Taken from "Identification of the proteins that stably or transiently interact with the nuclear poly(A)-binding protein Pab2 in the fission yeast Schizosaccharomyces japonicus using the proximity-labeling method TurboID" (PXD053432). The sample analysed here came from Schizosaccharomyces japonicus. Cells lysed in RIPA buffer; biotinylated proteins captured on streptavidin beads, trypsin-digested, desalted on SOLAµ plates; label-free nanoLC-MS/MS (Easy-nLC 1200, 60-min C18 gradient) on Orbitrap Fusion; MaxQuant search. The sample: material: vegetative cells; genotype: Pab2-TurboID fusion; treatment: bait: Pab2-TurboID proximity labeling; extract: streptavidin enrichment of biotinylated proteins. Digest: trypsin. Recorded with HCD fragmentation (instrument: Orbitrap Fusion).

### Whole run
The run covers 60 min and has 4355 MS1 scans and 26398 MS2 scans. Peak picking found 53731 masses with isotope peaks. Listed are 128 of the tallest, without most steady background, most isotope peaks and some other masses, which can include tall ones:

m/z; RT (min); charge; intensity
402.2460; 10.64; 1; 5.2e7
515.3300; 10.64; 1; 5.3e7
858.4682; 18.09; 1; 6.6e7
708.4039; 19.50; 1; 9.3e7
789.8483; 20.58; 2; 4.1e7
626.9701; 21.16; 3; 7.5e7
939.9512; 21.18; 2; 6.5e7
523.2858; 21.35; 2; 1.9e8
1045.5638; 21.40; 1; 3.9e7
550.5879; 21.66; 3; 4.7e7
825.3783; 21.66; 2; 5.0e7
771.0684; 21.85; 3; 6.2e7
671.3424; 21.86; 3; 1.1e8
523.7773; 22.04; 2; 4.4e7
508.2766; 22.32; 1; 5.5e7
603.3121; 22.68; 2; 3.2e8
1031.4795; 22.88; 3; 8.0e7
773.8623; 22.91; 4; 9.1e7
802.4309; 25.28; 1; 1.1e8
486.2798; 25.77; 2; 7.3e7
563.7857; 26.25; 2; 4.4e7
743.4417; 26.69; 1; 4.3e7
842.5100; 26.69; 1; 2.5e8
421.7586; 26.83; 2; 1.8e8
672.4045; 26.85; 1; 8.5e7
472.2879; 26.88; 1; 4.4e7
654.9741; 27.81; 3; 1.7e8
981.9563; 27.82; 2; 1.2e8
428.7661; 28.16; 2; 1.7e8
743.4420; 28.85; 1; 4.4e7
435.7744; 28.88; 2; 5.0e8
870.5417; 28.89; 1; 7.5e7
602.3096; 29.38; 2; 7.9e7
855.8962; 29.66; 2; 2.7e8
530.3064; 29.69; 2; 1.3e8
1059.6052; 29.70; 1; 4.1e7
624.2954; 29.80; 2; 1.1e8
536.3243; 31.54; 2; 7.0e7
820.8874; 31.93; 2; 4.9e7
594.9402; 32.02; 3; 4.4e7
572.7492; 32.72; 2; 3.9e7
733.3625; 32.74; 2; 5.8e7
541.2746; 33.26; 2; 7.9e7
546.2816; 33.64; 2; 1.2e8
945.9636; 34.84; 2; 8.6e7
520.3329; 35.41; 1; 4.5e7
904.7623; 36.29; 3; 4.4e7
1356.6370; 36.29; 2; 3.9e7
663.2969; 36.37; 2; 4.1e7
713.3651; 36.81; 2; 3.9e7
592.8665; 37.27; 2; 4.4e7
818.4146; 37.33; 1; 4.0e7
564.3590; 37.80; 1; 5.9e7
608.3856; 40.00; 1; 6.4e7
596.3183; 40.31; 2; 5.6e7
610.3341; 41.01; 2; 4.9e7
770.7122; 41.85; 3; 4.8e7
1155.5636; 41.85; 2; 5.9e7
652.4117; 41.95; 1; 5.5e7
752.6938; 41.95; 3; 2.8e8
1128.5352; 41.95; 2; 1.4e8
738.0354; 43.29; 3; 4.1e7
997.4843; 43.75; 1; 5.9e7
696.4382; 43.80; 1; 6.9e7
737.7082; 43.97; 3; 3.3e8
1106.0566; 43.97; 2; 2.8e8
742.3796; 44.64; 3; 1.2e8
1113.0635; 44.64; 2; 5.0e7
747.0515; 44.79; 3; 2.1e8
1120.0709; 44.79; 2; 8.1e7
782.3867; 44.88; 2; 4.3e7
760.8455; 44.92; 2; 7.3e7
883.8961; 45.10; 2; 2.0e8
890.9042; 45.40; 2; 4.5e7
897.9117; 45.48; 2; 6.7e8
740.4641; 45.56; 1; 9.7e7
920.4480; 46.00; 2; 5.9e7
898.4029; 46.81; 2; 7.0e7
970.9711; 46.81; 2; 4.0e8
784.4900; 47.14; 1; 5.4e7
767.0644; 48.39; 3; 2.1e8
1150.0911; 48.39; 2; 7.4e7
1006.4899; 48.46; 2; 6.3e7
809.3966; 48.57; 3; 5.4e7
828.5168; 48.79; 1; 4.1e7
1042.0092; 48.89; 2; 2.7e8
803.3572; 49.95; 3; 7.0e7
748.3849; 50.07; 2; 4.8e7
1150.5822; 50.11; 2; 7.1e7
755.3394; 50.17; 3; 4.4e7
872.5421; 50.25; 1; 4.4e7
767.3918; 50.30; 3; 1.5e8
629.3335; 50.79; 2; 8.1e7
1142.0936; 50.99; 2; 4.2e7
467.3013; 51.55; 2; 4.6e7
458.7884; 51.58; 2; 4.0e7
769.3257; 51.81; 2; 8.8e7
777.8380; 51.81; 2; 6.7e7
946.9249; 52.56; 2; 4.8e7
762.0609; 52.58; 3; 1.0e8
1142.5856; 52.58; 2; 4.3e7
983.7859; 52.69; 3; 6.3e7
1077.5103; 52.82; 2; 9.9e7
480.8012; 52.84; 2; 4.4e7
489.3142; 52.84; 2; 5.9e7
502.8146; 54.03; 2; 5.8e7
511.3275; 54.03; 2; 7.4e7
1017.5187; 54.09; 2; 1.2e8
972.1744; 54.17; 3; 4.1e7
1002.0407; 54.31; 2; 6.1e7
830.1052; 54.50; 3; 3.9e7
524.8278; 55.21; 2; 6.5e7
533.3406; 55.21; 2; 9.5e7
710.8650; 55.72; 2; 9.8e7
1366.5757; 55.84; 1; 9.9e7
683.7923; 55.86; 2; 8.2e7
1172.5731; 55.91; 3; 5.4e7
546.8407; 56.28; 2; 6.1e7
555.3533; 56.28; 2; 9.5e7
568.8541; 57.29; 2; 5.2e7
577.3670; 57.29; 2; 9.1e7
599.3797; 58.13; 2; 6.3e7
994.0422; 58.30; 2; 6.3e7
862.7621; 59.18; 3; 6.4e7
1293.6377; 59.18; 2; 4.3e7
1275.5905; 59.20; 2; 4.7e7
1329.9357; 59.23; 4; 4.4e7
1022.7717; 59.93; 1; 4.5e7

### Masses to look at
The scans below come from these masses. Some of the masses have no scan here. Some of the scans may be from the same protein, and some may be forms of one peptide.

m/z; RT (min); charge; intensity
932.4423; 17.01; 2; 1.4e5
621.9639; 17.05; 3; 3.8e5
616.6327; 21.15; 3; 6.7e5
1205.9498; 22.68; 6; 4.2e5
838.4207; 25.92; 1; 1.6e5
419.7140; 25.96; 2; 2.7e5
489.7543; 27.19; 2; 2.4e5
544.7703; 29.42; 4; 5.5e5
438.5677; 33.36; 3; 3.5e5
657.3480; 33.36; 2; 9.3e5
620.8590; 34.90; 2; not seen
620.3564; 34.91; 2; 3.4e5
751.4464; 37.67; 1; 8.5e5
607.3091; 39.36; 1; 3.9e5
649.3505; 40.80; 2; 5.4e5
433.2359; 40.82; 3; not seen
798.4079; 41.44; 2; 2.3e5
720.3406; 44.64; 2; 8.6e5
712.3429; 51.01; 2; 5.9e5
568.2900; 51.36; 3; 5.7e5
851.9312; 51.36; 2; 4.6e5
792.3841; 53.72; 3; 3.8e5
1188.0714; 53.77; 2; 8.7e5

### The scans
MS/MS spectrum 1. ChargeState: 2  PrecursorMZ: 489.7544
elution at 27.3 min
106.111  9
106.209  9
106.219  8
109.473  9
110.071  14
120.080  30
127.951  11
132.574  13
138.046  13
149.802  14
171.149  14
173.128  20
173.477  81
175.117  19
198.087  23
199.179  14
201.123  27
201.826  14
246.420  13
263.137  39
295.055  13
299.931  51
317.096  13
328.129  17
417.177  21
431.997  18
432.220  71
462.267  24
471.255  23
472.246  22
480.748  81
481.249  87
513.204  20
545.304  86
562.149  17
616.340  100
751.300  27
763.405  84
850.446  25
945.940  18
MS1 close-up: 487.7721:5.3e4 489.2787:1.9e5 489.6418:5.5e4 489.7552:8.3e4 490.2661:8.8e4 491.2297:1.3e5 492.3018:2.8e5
Ion assignments: 175.117 [y_1 +R], 432.220 [y_4 +EAG], 545.304 [y_5 +L], 616.340 [y_6 +A], 763.405 [y_7 +F], 850.446 [y_8 +S], 198.087 [b_2-H2O], 417.177 [b_4-NH3], 480.748 [prec-H2O++], 481.249 [prec-NH3++], 120.080 [F immonium]
Peptide call: QSFALEAGR - firm, 99%
From: ATP-dependent 6-phosphofructokinase (pfk1, B6JW37)

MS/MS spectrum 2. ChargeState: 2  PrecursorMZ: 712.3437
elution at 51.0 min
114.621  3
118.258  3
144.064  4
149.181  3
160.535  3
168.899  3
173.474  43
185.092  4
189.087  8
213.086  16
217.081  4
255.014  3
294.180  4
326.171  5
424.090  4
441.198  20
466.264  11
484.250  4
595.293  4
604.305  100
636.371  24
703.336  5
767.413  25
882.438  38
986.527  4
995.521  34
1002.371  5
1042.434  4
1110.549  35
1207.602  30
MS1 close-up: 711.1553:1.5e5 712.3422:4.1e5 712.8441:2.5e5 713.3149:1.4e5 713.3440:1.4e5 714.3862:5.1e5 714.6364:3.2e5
Ion assignments: 294.180 [y_2 +FK], 466.264 [y_4 +TA], 636.371 [y_6 +GL], 767.413 [y_7 +M], 882.438 [y_8 +D], 995.521 [y_9 +L], 1110.549 [y_10 +D], 1207.602 [y_11 +P], 604.305 [y_11++], 217.081 [b_2 +DT], 595.293 [y_11-H2O++], 189.087 [a_2], 703.336 [prec-H2O++], 185.092 [PD-CO internal], 213.086 [PD internal], 326.171 [PDL internal], 441.198 [PDLD internal]
Peptide call: DTPDLDMGLTAFK - firm, 99%
From: ATP-dependent 6-phosphofructokinase (pfk1, B6JW37)

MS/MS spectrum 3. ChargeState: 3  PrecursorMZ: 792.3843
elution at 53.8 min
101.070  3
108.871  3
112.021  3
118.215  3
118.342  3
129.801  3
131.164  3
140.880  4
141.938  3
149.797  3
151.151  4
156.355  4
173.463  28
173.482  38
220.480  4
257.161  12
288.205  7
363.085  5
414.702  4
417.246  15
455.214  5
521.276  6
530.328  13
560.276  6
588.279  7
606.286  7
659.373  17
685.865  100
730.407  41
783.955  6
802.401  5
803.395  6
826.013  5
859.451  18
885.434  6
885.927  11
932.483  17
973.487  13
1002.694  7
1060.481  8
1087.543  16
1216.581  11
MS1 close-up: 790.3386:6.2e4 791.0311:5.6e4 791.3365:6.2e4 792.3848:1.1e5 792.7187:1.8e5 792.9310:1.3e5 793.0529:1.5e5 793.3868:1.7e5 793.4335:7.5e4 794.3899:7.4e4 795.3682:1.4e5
Ion assignments: 288.205 [y_2 +LR], 417.246 [y_3 +E], 530.328 [y_4 +I], 659.373 [y_5 +E], 730.407 [y_6 +A], 859.451 [y_7 +E], 973.487 [y_8 +N], 1087.543 [y_9 +N], 1216.581 [y_10 +E], 885.434 [y_15++], 606.286 [b_7], 802.401 [b_9 +PV], 1060.481 [b_11 +EE], 588.279 [b_7-H2O], 101.070 [a_2], 455.214 [PVEE internal]
Peptide call: GAGVSFSPVEEVENNEAEIELR - firm, 99%
From: ATP-dependent 6-phosphofructokinase (pfk1, B6JW37)

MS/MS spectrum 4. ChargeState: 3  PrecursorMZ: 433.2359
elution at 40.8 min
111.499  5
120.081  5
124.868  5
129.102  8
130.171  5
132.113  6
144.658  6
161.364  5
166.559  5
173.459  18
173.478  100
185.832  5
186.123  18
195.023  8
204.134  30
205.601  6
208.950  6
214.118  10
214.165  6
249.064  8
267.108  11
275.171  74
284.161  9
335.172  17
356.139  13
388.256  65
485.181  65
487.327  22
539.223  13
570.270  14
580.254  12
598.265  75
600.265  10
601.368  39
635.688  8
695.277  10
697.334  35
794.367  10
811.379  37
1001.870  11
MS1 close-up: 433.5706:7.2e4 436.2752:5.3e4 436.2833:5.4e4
Ion assignments: 204.134 [y_2 +GK], 275.171 [y_3 +A], 388.256 [y_4 +L], 487.327 [y_5 +V], 601.368 [y_6 +N], 356.139 [b_3 +SMH], 485.181 [b_4 +E], 598.265 [b_5 +L], 697.334 [b_6 +V], 811.379 [b_7 +N], 129.102 [y_1-H2O], 186.123 [y_2-H2O], 580.254 [b_5-H2O], 570.270 [a_5], 214.118 [VN internal], 267.108 [HE internal]
Peptide call: SMHELVNVLAGK - firm, 99%
From: ATP-dependent 6-phosphofructokinase (pfk1, B6JW37)

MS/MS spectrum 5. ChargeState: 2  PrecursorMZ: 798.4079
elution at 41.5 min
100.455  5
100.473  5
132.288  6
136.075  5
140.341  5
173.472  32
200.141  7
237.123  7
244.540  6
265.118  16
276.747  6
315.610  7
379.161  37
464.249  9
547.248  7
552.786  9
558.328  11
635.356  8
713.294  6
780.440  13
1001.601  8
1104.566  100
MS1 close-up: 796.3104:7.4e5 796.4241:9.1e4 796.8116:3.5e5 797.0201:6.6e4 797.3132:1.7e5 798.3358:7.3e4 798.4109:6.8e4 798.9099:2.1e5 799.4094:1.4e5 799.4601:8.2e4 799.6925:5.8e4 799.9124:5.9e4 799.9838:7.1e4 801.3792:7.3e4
Ion assignments: 558.328 [y_5], 1104.566 [y_10], 552.786 [y_10++], 265.118 [b_2 +TY], 379.161 [b_3 +N], 237.123 [a_2], 547.248 [PSFNT internal], 136.075 [Y immonium]
Peptide call: TYNIPSFNTPVSQK - good, 90%
From: Eukaryotic translation initiation factor 2A (eif21, B6K522)

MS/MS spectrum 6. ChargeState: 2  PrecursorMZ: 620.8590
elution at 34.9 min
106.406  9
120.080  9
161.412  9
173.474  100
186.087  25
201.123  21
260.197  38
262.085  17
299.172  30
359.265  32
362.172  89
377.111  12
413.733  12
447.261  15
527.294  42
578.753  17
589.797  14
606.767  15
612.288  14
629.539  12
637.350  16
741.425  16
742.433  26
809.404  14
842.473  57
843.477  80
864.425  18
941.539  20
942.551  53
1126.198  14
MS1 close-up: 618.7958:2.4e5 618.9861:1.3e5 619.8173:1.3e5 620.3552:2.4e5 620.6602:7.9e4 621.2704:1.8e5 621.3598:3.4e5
Ion assignments: 527.294 [y_5], 741.425 [y_7 +TL], 842.473 [y_8 +T], 941.539 [y_9 +V], 186.087 [b_2 +AN], 299.172 [b_3 +I], 742.433 [y_7 isotope], 843.477 [y_8 isotope], 942.551 [y_9 isotope]
Peptide call: ANIVTTLPSAPR as its M+1 isotope - good, 90%
From: Eukaryotic translation initiation factor 2A (eif21, B6K522)

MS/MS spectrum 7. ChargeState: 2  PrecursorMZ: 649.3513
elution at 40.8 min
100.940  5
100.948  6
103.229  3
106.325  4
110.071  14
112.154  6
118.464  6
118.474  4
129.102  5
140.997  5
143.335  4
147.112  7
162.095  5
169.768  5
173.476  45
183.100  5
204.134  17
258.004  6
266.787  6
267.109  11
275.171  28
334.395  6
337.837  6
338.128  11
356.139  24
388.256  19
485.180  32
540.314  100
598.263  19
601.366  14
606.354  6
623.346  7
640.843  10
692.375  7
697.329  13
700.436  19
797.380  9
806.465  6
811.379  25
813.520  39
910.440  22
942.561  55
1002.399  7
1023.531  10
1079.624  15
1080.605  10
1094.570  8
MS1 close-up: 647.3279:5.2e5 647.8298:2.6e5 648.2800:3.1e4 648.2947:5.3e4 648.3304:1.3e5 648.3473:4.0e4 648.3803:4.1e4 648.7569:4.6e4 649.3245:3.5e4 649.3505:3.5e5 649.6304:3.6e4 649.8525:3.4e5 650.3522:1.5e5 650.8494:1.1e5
The same neutral mass as scan 4, in a different charge state and at about the same time. Recurring here: that scan's b_4, b_5, b_6, b_7, y_2, y_3, y_4 and y_6.
Ion assignments: 147.112 [y_1 +K], 204.134 [y_2 +G], 275.171 [y_3 +A], 388.256 [y_4 +L], 601.366 [y_6 +NV], 700.436 [y_7 +V], 813.520 [y_8 +L], 942.561 [y_9 +E], 1079.624 [y_10 +H], 540.314 [y_10++], 356.139 [b_3 +SMH], 485.180 [b_4 +E], 598.263 [b_5 +L], 697.329 [b_6 +V], 811.379 [b_7 +N], 910.440 [b_8 +V], 1023.531 [b_9 +L], 1094.570 [b_10 +A], 129.102 [y_1-H2O], 338.128 [b_3-H2O], 640.843 [prec-NH3++], 267.109 [HE internal], 110.071 [H immonium]
Peptide call: SMHELVNVLAGK - firm, 99%
From: ATP-dependent 6-phosphofructokinase (pfk1, B6JW37)

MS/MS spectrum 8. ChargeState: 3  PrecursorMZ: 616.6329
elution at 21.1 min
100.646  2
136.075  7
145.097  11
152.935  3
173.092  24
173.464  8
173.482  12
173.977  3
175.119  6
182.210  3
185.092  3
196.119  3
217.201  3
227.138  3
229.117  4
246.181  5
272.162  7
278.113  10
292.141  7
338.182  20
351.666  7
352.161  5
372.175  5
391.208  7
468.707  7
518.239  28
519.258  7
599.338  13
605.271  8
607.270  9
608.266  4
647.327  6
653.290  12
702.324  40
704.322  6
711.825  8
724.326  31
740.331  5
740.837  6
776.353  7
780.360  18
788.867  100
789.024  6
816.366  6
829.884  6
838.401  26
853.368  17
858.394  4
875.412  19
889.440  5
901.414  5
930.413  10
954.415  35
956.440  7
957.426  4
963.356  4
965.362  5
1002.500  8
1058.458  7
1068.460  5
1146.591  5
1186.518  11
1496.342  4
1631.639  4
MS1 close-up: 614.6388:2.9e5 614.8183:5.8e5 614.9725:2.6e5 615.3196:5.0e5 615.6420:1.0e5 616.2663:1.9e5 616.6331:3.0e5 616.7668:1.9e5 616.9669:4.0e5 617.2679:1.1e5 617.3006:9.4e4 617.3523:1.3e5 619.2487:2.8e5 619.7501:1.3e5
Ion assignments: 175.119 [y_1 +R], 518.239 [y_4 +PMD], 605.271 [y_5 +S], 702.324 [y_6 +P], 351.666 [y_6++], 816.366 [y_7 +N], 930.413 [y_9 +GG], 1058.458 [y_10 +Q], 1186.518 [y_11 +Q], 711.825 [y_13++ +HV], 788.867 [y_15++ +PG], 838.401 [y_16++ +V], 173.092 [b_2 +TA], 272.162 [b_3 +V], 780.360 [y_15-NH3++], 829.884 [y_16-NH3++], 145.097 [a_2], 185.092 [PS internal], 292.141 [PGH internal], 391.208 [VPGH internal], 647.327 [PGHVQQ internal]
Peptide call: TAVPGHVQQGGNPSPMDR - firm, 99%
From: ATP-dependent 6-phosphofructokinase (pfk1, B6JW37)
Looks chimeric with: YNTEAAEDYR/2 at m/z 616.26, with 278.113 [b_2], 338.182 [y_2], 653.290 [y_5], 724.326 [y_6], 853.368 [y_7], 954.415 [y_8], 1068.460 [y_9]

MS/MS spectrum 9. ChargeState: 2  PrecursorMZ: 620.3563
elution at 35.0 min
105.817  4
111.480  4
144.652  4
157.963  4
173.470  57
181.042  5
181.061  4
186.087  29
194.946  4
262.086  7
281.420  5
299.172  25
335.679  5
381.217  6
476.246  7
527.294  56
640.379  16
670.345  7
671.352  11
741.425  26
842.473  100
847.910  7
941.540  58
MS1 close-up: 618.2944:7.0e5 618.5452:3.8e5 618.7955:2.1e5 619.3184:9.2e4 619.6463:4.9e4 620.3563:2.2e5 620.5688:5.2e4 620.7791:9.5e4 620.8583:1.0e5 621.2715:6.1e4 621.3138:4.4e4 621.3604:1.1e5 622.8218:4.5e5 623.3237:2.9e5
Ion assignments: 527.294 [y_5], 640.379 [y_6 +L], 741.425 [y_7 +T], 842.473 [y_8 +T], 941.540 [y_9 +V], 186.087 [b_2 +AN], 299.172 [b_3 +I], 381.217 [b_4-NH3]
Peptide call: ANIVTTLPSAPR - firm, 99%
From: Eukaryotic translation initiation factor 2A (eif21, B6K522)

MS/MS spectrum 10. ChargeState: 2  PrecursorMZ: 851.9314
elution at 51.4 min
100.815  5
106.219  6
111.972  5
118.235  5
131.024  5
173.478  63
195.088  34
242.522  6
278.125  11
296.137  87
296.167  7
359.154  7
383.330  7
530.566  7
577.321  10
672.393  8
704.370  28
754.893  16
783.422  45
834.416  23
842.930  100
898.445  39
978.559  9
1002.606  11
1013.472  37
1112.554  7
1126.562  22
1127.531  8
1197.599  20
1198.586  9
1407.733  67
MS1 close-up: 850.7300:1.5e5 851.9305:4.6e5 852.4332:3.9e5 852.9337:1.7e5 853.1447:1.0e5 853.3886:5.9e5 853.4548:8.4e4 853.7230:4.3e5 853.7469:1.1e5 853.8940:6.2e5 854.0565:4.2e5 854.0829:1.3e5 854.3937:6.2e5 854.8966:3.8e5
Ion assignments: 783.422 [y_7], 898.445 [y_8 +N(deam)], 1013.472 [y_9 +D], 1126.562 [y_10 +I], 1197.599 [y_11 +A], 1407.733 [y_13 +PL], 704.370 [y_13++], 754.893 [y_14++ +T], 195.088 [b_2 +GH], 296.137 [b_3 +T], 278.125 [b_3-H2O], 842.930 [prec-H2O++]
Peptide call: GHTPLAIDN(deam)GFSGFLR - good, 90%
From: ATP-dependent 6-phosphofructokinase (pfk1, B6JW37)

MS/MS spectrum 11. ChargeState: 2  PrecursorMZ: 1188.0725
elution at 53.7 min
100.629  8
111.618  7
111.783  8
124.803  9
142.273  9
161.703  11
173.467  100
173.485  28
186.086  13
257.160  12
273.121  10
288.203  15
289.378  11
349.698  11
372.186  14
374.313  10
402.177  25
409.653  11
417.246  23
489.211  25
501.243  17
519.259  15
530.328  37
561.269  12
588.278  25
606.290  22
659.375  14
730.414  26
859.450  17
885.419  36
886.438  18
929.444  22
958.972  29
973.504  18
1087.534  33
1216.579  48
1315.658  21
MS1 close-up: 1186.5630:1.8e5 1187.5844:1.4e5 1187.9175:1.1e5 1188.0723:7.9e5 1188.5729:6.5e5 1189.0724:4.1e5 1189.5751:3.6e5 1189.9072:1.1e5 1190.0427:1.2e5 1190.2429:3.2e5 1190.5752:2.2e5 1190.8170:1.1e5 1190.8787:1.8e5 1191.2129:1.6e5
The same neutral mass as scan 3, in a different charge state and at about the same time. Shared peaks include that scan's y_4, y_5, y_6, y_7, y_8, y_9, y_10 and y_15++.
Ion assignments: 288.203 [y_2 +LR], 417.246 [y_3 +E], 530.328 [y_4 +I], 659.375 [y_5 +E], 730.414 [y_6 +A], 859.450 [y_7 +E], 973.504 [y_8 +N], 1087.534 [y_9 +N], 1216.579 [y_10 +E], 1315.658 [y_11 +V], 885.419 [y_15++], 186.086 [b_3 +GAG], 372.186 [b_5 +VS], 519.259 [b_6 +F], 606.290 [b_7 +S], 501.243 [b_6-H2O], 588.278 [b_7-H2O]
Peptide call: GAGVSFSPVEEVENNEAEIELR - firm, 99%
From: ATP-dependent 6-phosphofructokinase (pfk1, B6JW37)

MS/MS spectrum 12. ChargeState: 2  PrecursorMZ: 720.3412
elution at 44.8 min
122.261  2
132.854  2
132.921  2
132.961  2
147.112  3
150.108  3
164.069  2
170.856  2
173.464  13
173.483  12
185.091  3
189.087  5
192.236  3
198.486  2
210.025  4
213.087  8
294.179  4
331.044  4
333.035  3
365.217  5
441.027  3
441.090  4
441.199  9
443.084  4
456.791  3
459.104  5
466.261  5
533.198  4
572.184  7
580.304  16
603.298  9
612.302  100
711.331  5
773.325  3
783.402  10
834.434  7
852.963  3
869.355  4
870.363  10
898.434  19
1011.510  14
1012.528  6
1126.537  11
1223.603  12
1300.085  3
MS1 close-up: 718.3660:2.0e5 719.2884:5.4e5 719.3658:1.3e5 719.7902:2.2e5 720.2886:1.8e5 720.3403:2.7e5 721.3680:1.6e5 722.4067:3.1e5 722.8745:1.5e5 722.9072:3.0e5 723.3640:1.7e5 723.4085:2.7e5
Compared with scan 2, this peptide measures about 15.99 Da heavier. The peaks in common include that scan's y_2 and y_4. Shifted by that mass: scan 2's y_7 to 783.402, y_8 to 898.434, y_9 to 1011.510, y_10 to 1126.537, y_11 to 1223.603.
Ion assignments: 147.112 [y_1 +K], 294.179 [y_2 +F], 365.217 [y_3 +A], 466.261 [y_4 +T], 783.402 [y_7 +M(ox)GL], 898.434 [y_8 +D], 1011.510 [y_9 +L], 1126.537 [y_10 +D], 1223.603 [y_11 +P], 612.302 [y_11++], 834.434 [y_8-CH4SO], 441.199 [y_8-NH3++], 580.304 [y_11-CH4SO++], 603.298 [y_11-H2O++], 189.087 [a_2], 711.331 [prec-H2O++], 185.091 [PD-CO internal], 213.087 [PD internal]
Peptide call: DTPDLDM(ox)GLTAFK - firm, 99%
From: ATP-dependent 6-phosphofructokinase (pfk1, B6JW37)

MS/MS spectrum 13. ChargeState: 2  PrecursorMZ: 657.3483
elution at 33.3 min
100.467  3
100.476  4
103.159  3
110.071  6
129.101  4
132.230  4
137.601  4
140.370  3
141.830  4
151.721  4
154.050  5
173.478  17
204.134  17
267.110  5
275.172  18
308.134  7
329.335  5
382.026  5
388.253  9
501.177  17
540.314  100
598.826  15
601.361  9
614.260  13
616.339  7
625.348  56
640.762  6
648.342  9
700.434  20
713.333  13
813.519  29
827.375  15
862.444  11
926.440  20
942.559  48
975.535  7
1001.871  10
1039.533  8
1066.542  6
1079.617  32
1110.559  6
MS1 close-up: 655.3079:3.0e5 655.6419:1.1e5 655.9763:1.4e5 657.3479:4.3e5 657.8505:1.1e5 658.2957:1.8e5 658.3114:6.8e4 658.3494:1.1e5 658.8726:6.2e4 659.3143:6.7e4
Compared with scan 7, this peptide measures about 15.99 Da heavier. Recurring here: scan 7's y_3, y_4, y_6, y_7, y_8, y_9, y_10 and y_10++. Shifted by that mass: that scan's b_4 to 501.177, b_5 to 614.260, b_6 to 713.333, b_7 to 827.375, b_8 to 926.440.
Ion assignments: 204.134 [y_2 +GK], 275.172 [y_3 +A], 388.253 [y_4 +L], 601.361 [y_6 +NV], 700.434 [y_7 +V], 813.519 [y_8 +L], 942.559 [y_9 +E], 1079.617 [y_10 +H], 540.314 [y_10++], 501.177 [b_4], 614.260 [b_5 +L], 713.333 [b_6 +V], 827.375 [b_7 +N], 926.440 [b_8 +V], 1039.533 [b_9 +L], 1110.559 [b_10 +A], 129.101 [y_1-H2O], 308.134 [b_3-CH4SO], 862.444 [b_8-CH4SO], 625.348 [prec-CH4SO++], 648.342 [prec-H2O++], 267.110 [HE internal], 110.071 [H immonium]
Peptide call: SM(ox)HELVNVLAGK - firm, 99%
From: ATP-dependent 6-phosphofructokinase (pfk1, B6JW37)

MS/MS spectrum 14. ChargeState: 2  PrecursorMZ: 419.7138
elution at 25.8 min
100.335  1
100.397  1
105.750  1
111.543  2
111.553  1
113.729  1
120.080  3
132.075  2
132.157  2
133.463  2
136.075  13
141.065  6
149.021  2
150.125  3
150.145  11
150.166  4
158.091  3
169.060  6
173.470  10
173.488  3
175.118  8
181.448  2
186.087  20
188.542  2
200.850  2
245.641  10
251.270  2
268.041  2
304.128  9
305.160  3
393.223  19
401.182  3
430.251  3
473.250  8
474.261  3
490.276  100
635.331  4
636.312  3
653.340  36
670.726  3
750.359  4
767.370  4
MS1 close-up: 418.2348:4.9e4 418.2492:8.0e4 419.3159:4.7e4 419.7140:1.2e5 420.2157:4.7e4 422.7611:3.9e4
Ion assignments: 175.118 [y_1 +R], 393.223 [y_3 +AF], 490.276 [y_4 +P], 245.641 [y_4++], 653.340 [y_5 +Y], 186.087 [b_2 +AN], 305.160 [y_2-NH3], 473.250 [y_4-NH3], 636.312 [y_5-NH3], 750.359 [y_6-NH3], 169.060 [b_2-NH3], 158.091 [a_2], 120.080 [F immonium], 136.075 [Y immonium]
Peptide call: ANYPAFR - firm, 99%
From: ATP-dependent 6-phosphofructokinase (pfk1, B6JW37)

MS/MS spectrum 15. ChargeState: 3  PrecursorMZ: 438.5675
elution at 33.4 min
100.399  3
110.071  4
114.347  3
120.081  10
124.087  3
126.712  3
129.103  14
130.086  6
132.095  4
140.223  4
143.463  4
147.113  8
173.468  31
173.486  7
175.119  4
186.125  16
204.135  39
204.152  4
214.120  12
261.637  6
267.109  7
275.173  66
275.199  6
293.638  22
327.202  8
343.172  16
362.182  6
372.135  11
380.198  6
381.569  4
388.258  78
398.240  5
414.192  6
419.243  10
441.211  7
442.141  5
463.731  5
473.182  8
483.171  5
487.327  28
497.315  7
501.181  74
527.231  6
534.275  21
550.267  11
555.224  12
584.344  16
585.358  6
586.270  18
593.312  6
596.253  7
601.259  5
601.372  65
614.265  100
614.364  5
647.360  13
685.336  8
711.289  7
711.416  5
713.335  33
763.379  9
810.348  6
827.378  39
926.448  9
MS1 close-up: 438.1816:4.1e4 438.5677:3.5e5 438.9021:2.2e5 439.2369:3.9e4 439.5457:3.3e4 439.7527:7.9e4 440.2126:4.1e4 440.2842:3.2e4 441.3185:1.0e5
Same neutral mass as scan 13, at another charge and at about the same time. The peaks in common include scan 13's b_5, b_6, b_7, b_8, y_2, y_3, y_4 and y_6.
Ion assignments: 147.113 [y_1 +K], 204.135 [y_2 +G], 275.173 [y_3 +A], 388.258 [y_4 +L], 487.327 [y_5 +V], 601.372 [y_6 +N], 372.135 [b_3 +SM(ox)H], 501.181 [b_4 +E], 614.265 [b_5 +L], 713.335 [b_6 +V], 827.378 [b_7 +N], 414.192 [b_7++], 926.448 [b_8 +V], 463.731 [b_8++], 129.103 [y_1-H2O], 130.086 [y_1-NH3], 186.125 [y_2-H2O], 584.344 [y_6-NH3], 483.171 [b_4-H2O], 550.267 [b_5-CH4SO], 596.253 [b_5-H2O], 763.379 [b_7-CH4SO], 810.348 [b_7-NH3], 473.182 [a_4], 586.270 [a_5], 685.336 [a_6], 214.120 [VN internal], 267.109 [HE internal], 327.202 [LVN internal], 362.182 [HEL-H2O internal], 380.198 [HEL internal], 398.240 [NVLA internal], 527.231 [M(ox)HEL internal], 110.071 [H immonium]
Peptide call: SM(ox)HELVNVLAGK - firm, 99%
From: ATP-dependent 6-phosphofructokinase (pfk1, B6JW37)

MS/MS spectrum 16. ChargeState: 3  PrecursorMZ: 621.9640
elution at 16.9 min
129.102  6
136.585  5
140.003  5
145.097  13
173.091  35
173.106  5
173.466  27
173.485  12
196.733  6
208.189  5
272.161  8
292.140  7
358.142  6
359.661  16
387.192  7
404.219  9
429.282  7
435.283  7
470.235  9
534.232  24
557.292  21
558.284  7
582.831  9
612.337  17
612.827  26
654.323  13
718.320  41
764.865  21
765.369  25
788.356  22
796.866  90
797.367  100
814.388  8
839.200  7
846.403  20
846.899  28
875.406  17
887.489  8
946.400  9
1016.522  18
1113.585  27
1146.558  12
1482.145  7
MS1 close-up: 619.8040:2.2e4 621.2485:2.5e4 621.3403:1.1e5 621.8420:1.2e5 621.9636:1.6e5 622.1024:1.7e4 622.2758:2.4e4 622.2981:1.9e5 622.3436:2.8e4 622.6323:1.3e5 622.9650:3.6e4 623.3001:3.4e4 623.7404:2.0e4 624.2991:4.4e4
Compared with scan 8, this peptide measures about 15.99 Da heavier. The peaks in common include that scan's b_2 and b_3. Shifted by that mass, divided by the ion's charge: scan 8's y_4 to 534.232, y_6 to 718.320, y_6++ to 359.661, y_9 to 946.400, y_15++ to 796.866.
Ion assignments: 534.232 [y_4], 718.320 [y_6 +PS], 359.661 [y_6++], 946.400 [y_9 +GGN], 796.866 [y_15++], 846.403 [y_16++ +V], 173.091 [b_2 +TA], 272.161 [b_3 +V], 1146.558 [b_12], 470.235 [y_4-CH4SO], 654.323 [y_6-CH4SO], 764.865 [y_15-CH4SO++], 788.356 [y_15-NH3++], 145.097 [a_2], 292.140 [PGH internal], 765.369 [y_15-CH4SO++ isotope], 797.367 [y_15++ isotope], 846.899 [y_16++ isotope]
Peptide call: TAVPGHVQQGGNPSPM(ox)DR - good, 90%
From: ATP-dependent 6-phosphofructokinase (pfk1, B6JW37)

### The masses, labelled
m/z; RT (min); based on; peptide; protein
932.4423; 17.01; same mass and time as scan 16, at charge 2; TAVPGHVQQGGNPSPM(ox)DR; pfk1
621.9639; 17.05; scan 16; TAVPGHVQQGGNPSPM(ox)DR; pfk1
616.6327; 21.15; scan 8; TAVPGHVQQGGNPSPMDR; pfk1
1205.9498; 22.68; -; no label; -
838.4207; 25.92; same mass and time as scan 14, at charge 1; ANYPAFR; pfk1
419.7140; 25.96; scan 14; ANYPAFR; pfk1
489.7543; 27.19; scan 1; QSFALEAGR; pfk1
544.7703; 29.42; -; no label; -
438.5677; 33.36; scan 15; SM(ox)HELVNVLAGK; pfk1
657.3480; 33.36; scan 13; SM(ox)HELVNVLAGK; pfk1
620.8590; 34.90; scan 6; ANIVTTLPSAPR as its M+1 isotope; eif21
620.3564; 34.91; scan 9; ANIVTTLPSAPR; eif21
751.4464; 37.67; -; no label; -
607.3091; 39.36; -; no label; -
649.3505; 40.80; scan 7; SMHELVNVLAGK; pfk1
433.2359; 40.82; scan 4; SMHELVNVLAGK; pfk1
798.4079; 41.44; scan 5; TYNIPSFNTPVSQK; eif21
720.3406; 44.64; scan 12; DTPDLDM(ox)GLTAFK; pfk1
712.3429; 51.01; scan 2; DTPDLDMGLTAFK; pfk1
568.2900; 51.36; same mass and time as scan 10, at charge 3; GHTPLAIDN(deam)GFSGFLR; pfk1
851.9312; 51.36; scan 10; GHTPLAIDN(deam)GFSGFLR; pfk1
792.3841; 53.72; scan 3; GAGVSFSPVEEVENNEAEIELR; pfk1
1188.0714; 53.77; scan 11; GAGVSFSPVEEVENNEAEIELR; pfk1

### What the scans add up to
- Scans 1, 2, 3, 4, 7, 8, 10, 11, 12, 13, 14, 15 and 16: 7 peptides of ATP-dependent 6-phosphofructokinase (pfk1, B6JW37). These scans cover residues 613-628, 656-668, 697-703, 798-806, 844-861, 897-918 and 927-938 of its 942 residues.
- Scans 5, 6 and 9: 2 peptides of Eukaryotic translation initiation factor 2A (eif21, B6K522). These scans cover residues 196-209 and 300-311 of its 575 residues.